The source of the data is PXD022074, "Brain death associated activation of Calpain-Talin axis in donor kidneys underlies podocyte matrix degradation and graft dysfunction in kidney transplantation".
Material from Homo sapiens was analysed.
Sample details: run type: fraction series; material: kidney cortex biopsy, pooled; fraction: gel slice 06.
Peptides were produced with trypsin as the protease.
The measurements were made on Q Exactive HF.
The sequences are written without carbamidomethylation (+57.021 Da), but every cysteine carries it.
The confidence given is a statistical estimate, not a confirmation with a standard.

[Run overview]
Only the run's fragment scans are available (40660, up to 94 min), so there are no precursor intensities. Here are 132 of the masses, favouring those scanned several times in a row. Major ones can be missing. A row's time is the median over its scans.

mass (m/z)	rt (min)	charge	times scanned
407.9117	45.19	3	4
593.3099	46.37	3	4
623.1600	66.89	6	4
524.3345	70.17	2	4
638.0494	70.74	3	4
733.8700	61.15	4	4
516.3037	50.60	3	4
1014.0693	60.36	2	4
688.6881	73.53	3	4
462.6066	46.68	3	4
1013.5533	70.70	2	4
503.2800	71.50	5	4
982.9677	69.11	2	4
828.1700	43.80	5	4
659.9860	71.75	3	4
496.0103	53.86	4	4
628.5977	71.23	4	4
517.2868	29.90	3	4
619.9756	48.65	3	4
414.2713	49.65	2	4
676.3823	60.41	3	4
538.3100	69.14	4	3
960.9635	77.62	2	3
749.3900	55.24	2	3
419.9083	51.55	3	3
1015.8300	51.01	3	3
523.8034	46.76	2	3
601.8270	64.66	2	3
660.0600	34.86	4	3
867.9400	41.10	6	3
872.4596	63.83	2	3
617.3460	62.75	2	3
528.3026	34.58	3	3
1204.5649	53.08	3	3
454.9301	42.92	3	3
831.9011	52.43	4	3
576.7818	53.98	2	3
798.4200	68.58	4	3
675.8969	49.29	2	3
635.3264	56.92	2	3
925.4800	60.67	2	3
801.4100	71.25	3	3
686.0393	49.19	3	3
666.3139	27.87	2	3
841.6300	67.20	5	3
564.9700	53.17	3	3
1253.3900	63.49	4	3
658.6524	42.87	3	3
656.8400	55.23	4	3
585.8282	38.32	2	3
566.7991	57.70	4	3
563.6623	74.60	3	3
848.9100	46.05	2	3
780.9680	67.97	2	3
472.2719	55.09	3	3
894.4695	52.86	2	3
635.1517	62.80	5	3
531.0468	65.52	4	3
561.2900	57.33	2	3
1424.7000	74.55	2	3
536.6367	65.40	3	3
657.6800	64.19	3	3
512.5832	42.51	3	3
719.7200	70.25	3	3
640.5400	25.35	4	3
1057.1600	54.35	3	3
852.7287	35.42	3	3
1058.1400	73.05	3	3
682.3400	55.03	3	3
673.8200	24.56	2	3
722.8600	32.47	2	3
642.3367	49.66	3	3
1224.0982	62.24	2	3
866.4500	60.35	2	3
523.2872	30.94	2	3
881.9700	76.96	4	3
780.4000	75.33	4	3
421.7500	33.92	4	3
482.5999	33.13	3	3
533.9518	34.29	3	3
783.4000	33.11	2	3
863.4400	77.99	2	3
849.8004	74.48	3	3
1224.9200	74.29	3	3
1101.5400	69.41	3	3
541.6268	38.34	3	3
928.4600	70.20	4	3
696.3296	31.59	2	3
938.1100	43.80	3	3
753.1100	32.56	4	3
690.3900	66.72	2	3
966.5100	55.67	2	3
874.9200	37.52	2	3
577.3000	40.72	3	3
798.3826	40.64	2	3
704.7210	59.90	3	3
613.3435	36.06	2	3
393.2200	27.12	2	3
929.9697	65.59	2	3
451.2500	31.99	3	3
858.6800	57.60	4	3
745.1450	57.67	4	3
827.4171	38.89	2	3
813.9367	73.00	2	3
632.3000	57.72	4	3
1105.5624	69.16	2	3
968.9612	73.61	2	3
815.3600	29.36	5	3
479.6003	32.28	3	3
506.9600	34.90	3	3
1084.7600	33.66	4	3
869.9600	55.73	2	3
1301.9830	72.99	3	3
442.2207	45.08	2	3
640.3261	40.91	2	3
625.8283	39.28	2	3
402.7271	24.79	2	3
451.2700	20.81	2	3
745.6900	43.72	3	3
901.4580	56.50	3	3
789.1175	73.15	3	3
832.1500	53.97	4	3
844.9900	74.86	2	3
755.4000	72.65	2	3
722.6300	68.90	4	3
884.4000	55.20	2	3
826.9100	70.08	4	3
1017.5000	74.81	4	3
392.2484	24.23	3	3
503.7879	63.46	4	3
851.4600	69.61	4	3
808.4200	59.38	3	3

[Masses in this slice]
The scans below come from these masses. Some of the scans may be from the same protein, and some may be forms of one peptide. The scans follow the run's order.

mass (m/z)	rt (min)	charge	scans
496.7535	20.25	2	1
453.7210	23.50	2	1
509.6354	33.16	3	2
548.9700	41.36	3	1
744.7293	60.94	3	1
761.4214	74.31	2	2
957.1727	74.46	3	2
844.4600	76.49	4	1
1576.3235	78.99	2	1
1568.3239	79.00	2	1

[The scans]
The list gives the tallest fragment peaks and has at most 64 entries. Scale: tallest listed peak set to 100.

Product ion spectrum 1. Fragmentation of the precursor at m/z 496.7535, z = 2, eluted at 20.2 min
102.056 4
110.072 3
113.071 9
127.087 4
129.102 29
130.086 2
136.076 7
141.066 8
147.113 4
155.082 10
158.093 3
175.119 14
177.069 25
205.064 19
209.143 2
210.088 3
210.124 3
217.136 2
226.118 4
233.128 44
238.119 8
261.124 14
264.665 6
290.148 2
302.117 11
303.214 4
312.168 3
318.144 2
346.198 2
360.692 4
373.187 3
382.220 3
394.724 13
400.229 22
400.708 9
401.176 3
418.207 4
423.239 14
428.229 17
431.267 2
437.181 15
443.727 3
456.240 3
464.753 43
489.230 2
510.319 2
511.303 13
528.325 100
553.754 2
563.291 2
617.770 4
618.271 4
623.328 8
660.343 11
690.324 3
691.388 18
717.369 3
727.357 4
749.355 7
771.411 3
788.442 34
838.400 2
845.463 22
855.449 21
Interpretation: M(+15.99)GPYPQRK
Estimated probability: 0.99
Ions assigned:
  147.11 y1 +K
  303.21 y2 +R
  528.33 y4 +PQ
  264.67 y4²⁺
  691.39 y5 +Y
  346.20 y5²⁺
  788.44 y6 +P
  394.72 y6²⁺
  845.46 y7 +G
  423.24 y7²⁺
  205.06 b2 +M(+15.99)G
  302.12 b3 +P
  129.10 y1-H2O
  130.09 y1-NH3
  511.30 y4-NH3
  771.41 y6-NH3
  141.07 b2-CH4SO
  238.12 b3-CH4SO
  177.07 a2
  464.75 prec-CH4SO²⁺
  127.09 GP-CO internal
  155.08 GP internal
  226.12 PQ internal
  233.13 PY-CO internal
  261.12 PY internal
  318.14 GPY internal
  382.22 PQR internal
  136.08 imm(Y)

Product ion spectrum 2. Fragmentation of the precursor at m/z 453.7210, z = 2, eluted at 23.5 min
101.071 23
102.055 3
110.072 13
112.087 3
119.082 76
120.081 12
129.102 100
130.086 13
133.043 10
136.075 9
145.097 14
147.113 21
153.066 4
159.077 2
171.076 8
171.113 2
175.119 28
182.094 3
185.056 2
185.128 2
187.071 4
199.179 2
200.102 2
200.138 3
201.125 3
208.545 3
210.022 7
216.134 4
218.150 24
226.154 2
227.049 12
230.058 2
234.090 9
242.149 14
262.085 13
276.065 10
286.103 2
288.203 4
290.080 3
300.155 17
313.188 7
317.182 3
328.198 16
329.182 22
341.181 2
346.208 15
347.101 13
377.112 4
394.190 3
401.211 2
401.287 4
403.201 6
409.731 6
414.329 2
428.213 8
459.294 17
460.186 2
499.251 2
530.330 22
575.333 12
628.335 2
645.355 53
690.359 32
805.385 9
Interpretation: TCDALQAK
Estimated probability: 0.99
Ions assigned:
  147.11 y1 +K
  218.15 y2 +A
  346.21 y3 +Q
  459.29 y4 +L
  530.33 y5 +A
  645.36 y6 +D
  805.39 y7 +C
  403.20 y7²⁺
  262.09 b2 +TC
  377.11 b3 +D
  129.10 y1-H2O
  130.09 y1-NH3
  200.14 y2-H2O
  201.13 y2-NH3
  328.20 y3-H2O
  329.18 y3-NH3
  628.34 y6-NH3
  394.19 y7-H2O²⁺
  234.09 a2
  300.16 DAL internal
  313.19 ALQ internal
  347.10 CDA internal
  428.21 DALQ internal
  460.19 CDAL internal
  101.07 imm(Q)
  133.04 imm(C(cam))

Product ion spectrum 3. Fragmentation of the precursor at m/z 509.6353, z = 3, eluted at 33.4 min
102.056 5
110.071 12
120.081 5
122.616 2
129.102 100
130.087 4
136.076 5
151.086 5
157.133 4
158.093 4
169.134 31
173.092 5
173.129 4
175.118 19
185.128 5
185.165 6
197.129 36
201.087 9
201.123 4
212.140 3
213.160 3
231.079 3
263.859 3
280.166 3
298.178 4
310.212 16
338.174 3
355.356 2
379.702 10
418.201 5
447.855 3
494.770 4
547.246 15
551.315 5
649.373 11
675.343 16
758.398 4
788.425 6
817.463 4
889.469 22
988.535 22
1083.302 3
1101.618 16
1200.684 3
Interpretation: KTPVIVTLKENER
Estimated probability: 0.99
Ions assigned:
  175.12 y1 +R
  418.20 y3 +NE
  547.25 y4 +E
  675.34 y5 +K
  338.17 y5²⁺
  788.43 y6 +L
  889.47 y7 +T
  988.54 y8 +V
  494.77 y8²⁺
  1101.62 y9 +I
  551.32 y9²⁺
  1200.68 y10 +V
  649.37 y11²⁺ +P
  158.09 y1-NH3
  212.14 b2-H2O
  310.21 PVI internal
  102.06 imm(E)

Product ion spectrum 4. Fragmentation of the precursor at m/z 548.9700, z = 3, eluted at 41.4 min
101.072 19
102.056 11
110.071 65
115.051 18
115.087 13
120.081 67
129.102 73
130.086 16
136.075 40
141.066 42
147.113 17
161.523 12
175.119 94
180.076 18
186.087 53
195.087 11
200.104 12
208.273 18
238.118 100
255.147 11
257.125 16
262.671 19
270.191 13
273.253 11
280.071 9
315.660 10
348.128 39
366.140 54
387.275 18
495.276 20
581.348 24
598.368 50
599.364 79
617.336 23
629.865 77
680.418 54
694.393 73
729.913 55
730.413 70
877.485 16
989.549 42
Interpretation: GGAAELRPPDVGHVLR via the M+1 peak
Estimated probability: 0.99
Ions assigned:
  175.12 y1 +R
  387.28 y3 +VL
  262.67 y4²⁺ +H
  581.35 y5 +G
  680.42 y6 +V
  989.55 y9 +PPD
  495.28 y9²⁺
  629.87 y11²⁺ +LR
  694.39 y12²⁺ +E
  729.91 y13²⁺ +A
  115.05 b2 +GG
  186.09 b3 +A
  257.13 b4 +A
  270.19 y2-H2O
  195.09 GH internal
  200.10 GAA internal
  102.06 imm(E)
  110.07 imm(H)
  730.41 y13²⁺+i

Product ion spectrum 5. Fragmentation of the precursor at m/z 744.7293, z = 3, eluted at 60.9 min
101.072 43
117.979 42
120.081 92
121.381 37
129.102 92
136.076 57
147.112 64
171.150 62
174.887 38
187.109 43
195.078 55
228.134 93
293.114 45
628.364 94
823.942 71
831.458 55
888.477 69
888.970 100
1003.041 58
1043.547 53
Interpretation: INTQEYLDVLGRPMVLAGDK
Estimated probability: 0.90
Ions assigned:
  147.11 y1 +K
  1043.55 y10
  628.36 y12²⁺ +VL
  823.94 y15²⁺ +YLD
  888.48 y16²⁺ +E
  1003.04 y18²⁺ +TQ
  228.13 b2 +IN
  129.10 y1-H2O
  293.11 EY internal
  101.07 imm(Q)
  136.08 imm(Y)

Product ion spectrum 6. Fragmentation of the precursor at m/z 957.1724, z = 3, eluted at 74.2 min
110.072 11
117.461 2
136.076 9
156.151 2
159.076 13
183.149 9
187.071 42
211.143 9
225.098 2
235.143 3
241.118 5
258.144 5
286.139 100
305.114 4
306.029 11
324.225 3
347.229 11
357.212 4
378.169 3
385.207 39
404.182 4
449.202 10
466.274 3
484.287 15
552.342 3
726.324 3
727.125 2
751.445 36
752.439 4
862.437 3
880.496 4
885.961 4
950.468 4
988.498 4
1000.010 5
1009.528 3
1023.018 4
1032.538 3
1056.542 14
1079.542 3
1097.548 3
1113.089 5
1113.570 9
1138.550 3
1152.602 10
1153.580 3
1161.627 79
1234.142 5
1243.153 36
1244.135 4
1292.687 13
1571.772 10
Interpretation: DAVVYPILVEFTREVEEEPGIHSLK
Estimated probability: 0.99
Ions assigned:
  347.23 y3 +SLK
  484.29 y4 +H
  751.45 y7 +PGI
  880.50 y8 +E
  1009.53 y9 +E
  885.96 y15²⁺
  950.47 y16²⁺ +E
  1000.01 y17²⁺ +V
  1056.54 y18²⁺ +L
  1113.09 y19²⁺ +I
  1161.63 y20²⁺ +P
  1243.15 y21²⁺ +Y
  1292.69 y22²⁺ +V
  187.07 b2 +DA
  286.14 b3 +V
  385.21 b4 +V
  466.27 y4-H2O
  1234.14 y21-H2O²⁺
  159.08 a2
  258.14 a3
  357.21 a4
  183.15 PI-CO internal
  211.14 PI internal
  225.10 HS internal
  324.23 PIL internal
  552.34 PILVE internal
  110.07 imm(H)
  136.08 imm(Y)

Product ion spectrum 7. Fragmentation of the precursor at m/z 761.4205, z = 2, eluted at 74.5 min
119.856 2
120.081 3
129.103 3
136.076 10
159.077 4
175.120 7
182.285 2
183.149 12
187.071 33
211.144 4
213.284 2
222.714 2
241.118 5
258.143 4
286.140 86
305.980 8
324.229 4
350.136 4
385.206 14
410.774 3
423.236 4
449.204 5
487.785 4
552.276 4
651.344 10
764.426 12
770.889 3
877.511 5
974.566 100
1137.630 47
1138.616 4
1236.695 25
Relative to scan 6, this peptide measures about 1347.67 Da lighter. Recurring here: that scan's b2, b3 and b4. Moved by the same mass, divided by the ion's charge: scan 6's y20²⁺ to 487.79 (y8²⁺ here).
Interpretation: DAVVYPILVEFTR
Estimated probability: 0.99
Ions assigned:
  175.12 y1 +R
  423.24 y3 +FT
  552.28 y4 +E
  651.34 y5 +V
  764.43 y6 +L
  877.51 y7 +I
  974.57 y8 +P
  487.79 y8²⁺
  1137.63 y9 +Y
  1236.70 y10 +V
  187.07 b2 +DA
  286.14 b3 +V
  385.21 b4 +V
  159.08 a2
  258.14 a3
  183.15 PI-CO internal
  211.14 PI internal
  324.23 PIL internal
  120.08 imm(F)
  136.08 imm(Y)

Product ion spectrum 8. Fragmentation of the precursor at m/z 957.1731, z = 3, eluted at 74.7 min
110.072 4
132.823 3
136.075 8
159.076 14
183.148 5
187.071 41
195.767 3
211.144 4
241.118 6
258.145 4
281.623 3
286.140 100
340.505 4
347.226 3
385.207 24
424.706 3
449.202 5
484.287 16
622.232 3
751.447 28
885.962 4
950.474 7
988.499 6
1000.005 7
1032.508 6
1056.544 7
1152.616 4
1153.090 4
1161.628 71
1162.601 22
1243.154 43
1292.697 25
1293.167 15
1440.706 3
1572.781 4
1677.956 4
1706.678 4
The same precursor as scan 6 and at about the same time. Shared peaks include scan 6's y7, y15²⁺, y16²⁺, y17²⁺, y18²⁺, y20²⁺, y21²⁺ and y22²⁺.
Interpretation: DAVVYPILVEFTREVEEEPGIHSLK
Estimated probability: 0.90
Ions assigned:
  347.23 y3 +SLK
  484.29 y4 +H
  751.45 y7 +PGI
  885.96 y15²⁺
  950.47 y16²⁺ +E
  1000.01 y17²⁺ +V
  1056.54 y18²⁺ +L
  1161.63 y20²⁺ +PI
  1243.15 y21²⁺ +Y
  1292.70 y22²⁺ +V
  187.07 b2 +DA
  286.14 b3 +V
  385.21 b4 +V
  1152.62 y20-H2O²⁺
  1153.09 y20-NH3²⁺
  159.08 a2
  258.15 a3
  183.15 PI-CO internal
  211.14 PI internal
  110.07 imm(H)
  136.08 imm(Y)

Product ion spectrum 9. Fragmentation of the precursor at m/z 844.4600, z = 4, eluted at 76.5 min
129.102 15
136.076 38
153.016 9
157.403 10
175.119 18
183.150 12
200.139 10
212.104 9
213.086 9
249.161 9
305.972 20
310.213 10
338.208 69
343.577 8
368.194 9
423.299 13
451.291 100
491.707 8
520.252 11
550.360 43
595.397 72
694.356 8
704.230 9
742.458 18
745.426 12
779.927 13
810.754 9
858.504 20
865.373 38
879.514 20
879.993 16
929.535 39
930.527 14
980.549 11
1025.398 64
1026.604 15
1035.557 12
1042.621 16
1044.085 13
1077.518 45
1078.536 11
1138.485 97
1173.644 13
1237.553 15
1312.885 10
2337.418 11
Interpretation: LYKSENLDNPIQTVSLGQSLFFHFPPLLR via the M+1 peak
Estimated probability: 0.90
Ions assigned:
  175.12 y1 +R
  595.40 y5
  742.46 y6 +F
  879.51 y7 +H
  1026.60 y8 +F
  1173.64 y9 +F
  779.93 y13²⁺
  879.99 y15²⁺ +SL
  929.54 y16²⁺ +V
  1044.09 y18²⁺ +QT
  368.19 b6²⁺
  1077.52 b9 +LDN
  1035.56 y18-NH3²⁺
  249.16 a2
  136.08 imm(Y)

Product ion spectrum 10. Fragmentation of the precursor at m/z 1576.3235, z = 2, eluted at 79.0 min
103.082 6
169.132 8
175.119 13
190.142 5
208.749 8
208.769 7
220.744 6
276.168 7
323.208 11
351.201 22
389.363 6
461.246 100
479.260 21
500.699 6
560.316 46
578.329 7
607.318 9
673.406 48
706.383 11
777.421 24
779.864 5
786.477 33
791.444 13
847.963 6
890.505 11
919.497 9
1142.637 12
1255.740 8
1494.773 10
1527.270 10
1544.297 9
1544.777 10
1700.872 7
Interpretation: VPGPVQQALQSAEM(+15.99)SLDEIEQVILVGGATR
Estimated probability: 0.90
Ions assigned:
  175.12 y1 +R
  276.17 y2 +T
  461.25 y5 +GGA
  560.32 y6 +V
  673.41 y7 +L
  786.48 y8 +I
  1142.64 y11 +EQV
  1255.74 y12 +I
  351.20 b4
  578.33 b6 +VQ
  706.38 b7 +Q
  777.42 b8 +A
  890.51 b9 +L
  169.13 a2
  323.21 a4
  479.26 PGPVQ internal
  607.32 PGPVQQ internal

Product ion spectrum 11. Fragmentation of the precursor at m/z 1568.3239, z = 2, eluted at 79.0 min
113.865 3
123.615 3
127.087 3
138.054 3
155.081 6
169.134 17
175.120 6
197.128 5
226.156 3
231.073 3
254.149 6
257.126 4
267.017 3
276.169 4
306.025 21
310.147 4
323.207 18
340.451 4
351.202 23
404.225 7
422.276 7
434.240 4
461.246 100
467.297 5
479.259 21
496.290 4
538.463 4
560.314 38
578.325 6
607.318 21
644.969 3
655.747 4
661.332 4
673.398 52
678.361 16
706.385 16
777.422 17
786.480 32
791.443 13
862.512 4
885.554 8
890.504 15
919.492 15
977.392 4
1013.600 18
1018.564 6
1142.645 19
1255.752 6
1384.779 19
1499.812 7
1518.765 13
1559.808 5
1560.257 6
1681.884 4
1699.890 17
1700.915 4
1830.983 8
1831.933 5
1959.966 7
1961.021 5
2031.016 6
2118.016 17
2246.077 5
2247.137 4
Compared with scan 10, the neutral mass is about 16.00 Da lighter. Shared peaks include scan 10's y1, y2, y5, y6, y7, y8, y11 and y12.
Interpretation: VPGPVQQALQSAEMSLDEIEQVILVGGATR
Estimated probability: 0.99
Ions assigned:
  175.12 y1 +R
  276.17 y2 +T
  404.23 y4 +GA
  461.25 y5 +G
  560.31 y6 +V
  673.40 y7 +L
  786.48 y8 +I
  885.55 y9 +V
  1013.60 y10 +Q
  1142.65 y11 +E
  1255.75 y12 +I
  1384.78 y13 +E
  1499.81 y14 +D
  1699.89 y16 +SL
  1830.98 y17 +M
  2031.02 y19 +AE
  1518.77 y29²⁺
  197.13 b2 +VP
  254.15 b3 +G
  351.20 b4 +P
  578.33 b6 +VQ
  706.39 b7 +Q
  777.42 b8 +A
  890.50 b9 +L
  1018.56 b10 +Q
  1681.88 y16-H2O
  169.13 a2
  226.16 a3
  323.21 a4
  862.51 a9
  1559.81 prec-NH3²⁺
  127.09 PG-CO internal
  155.08 PG internal
  479.26 PGPVQ internal
  607.32 PGPVQQ internal

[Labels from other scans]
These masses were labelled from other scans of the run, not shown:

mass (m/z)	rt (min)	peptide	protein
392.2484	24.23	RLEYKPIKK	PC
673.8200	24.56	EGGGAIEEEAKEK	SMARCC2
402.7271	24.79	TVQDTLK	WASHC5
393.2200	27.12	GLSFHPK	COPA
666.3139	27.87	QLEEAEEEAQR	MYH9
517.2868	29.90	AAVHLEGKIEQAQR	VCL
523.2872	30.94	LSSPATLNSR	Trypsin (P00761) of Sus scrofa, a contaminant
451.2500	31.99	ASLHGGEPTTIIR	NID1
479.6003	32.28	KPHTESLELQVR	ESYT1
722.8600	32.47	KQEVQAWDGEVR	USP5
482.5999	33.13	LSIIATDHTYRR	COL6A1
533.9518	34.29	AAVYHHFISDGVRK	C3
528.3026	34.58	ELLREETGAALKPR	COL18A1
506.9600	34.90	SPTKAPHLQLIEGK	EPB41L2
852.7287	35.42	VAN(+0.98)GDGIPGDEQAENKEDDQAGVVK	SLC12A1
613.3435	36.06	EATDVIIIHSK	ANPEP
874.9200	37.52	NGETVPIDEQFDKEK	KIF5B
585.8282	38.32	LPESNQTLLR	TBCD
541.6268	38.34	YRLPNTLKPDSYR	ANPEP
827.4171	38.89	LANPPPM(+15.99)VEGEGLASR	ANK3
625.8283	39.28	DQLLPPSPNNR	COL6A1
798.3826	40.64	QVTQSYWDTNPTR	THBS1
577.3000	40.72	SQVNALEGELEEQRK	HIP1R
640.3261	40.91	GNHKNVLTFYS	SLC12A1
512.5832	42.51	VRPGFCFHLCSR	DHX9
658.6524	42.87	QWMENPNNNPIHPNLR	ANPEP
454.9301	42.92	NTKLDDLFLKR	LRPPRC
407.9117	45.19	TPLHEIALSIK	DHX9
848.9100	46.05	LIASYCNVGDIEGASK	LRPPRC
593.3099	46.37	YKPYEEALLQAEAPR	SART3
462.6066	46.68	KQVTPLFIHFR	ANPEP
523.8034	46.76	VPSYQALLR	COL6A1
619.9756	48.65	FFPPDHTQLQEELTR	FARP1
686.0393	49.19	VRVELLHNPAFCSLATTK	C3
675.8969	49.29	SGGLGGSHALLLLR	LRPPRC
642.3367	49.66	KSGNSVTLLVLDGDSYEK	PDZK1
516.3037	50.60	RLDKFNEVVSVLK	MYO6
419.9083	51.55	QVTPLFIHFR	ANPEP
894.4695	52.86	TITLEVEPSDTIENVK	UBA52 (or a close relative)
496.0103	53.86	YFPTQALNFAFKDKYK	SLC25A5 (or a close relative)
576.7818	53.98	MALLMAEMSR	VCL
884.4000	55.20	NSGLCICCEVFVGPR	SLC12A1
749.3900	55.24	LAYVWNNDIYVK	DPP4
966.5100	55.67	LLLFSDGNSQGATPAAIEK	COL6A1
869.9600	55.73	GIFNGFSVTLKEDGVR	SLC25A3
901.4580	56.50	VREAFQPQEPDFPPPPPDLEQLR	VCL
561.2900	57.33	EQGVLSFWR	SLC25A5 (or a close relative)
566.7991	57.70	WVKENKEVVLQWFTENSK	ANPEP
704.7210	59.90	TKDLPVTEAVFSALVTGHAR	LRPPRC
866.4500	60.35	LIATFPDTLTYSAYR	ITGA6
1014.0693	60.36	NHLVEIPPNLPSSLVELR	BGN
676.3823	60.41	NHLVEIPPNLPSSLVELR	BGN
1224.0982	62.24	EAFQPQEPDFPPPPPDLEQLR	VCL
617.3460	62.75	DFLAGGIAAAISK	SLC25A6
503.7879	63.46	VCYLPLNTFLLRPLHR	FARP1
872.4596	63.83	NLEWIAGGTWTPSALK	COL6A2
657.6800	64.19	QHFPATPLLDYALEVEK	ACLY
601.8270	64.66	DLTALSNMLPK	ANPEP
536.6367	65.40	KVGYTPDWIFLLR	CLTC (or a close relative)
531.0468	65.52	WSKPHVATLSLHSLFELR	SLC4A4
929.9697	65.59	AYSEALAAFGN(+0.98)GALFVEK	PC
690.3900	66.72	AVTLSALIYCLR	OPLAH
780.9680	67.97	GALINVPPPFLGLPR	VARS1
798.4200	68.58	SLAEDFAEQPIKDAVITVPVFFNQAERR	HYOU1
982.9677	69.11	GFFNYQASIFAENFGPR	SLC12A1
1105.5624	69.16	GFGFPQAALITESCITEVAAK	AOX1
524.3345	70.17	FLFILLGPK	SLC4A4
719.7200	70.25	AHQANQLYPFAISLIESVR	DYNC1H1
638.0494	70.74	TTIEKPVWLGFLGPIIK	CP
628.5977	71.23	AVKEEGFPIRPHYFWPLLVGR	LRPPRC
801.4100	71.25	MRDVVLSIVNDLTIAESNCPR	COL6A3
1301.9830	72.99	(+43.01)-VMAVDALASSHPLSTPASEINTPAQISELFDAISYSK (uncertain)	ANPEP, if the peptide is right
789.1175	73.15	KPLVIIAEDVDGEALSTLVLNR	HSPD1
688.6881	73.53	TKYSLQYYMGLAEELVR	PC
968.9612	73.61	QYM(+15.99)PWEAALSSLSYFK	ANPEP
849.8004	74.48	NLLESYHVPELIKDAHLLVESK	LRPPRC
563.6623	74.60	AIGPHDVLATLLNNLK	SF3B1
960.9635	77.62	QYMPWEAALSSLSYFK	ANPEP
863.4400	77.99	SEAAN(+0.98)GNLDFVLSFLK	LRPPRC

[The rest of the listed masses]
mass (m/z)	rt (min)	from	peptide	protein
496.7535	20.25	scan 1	M(+15.99)GPYPQRK	HYOU1
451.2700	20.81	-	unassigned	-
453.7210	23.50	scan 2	TCDALQAK	NNT
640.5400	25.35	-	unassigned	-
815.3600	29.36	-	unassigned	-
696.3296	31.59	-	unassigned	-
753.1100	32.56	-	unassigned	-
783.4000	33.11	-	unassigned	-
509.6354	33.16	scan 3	KTPVIVTLKENER	HYOU1
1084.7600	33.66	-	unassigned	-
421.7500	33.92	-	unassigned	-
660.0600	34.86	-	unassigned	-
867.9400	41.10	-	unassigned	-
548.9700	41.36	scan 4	GGAAELRPPDVGHVLR via the M+1 peak	TRPM4
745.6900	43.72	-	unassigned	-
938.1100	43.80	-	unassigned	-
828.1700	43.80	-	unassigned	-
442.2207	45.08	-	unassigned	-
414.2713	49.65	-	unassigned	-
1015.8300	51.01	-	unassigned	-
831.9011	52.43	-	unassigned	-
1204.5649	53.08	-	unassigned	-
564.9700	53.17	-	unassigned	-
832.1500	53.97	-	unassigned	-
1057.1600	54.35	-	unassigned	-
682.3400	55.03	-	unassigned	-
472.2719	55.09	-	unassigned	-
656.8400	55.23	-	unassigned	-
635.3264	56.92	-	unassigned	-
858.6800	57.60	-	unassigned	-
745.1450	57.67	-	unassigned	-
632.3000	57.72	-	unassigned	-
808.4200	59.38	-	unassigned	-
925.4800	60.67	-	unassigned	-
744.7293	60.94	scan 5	INTQEYLDVLGRPMVLAGDK	CACNA2D1
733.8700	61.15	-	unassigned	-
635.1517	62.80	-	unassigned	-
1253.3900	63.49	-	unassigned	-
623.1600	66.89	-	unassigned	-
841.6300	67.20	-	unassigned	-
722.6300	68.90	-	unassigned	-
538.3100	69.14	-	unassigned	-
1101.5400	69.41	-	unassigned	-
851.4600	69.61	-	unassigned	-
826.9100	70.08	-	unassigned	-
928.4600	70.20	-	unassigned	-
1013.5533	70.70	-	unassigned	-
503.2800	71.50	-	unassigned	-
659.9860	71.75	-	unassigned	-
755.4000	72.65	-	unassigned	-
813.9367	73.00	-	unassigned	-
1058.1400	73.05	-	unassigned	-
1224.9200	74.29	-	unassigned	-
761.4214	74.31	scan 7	DAVVYPILVEFTR	HYOU1
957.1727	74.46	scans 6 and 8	DAVVYPILVEFTREVEEEPGIHSLK	HYOU1
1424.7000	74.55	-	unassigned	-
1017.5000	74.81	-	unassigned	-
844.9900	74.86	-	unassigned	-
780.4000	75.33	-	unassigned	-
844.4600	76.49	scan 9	LYKSENLDNPIQTVSLGQSLFFHFPPLLR via the M+1 peak	NOMO2 (or a close relative)
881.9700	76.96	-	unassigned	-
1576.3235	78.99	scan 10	VPGPVQQALQSAEM(+15.99)SLDEIEQVILVGGATR	HYOU1
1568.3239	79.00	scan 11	VPGPVQQALQSAEMSLDEIEQVILVGGATR	HYOU1

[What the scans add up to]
- Scans 1, 3, 6, 7, 8, 10 and 11: 5 peptides of Hypoxia up-regulated protein 1 (HYOU1, Q9Y4L1). These scans cover residues 67-79, 359-388, 439-463 and 473-480 of its 999 residues.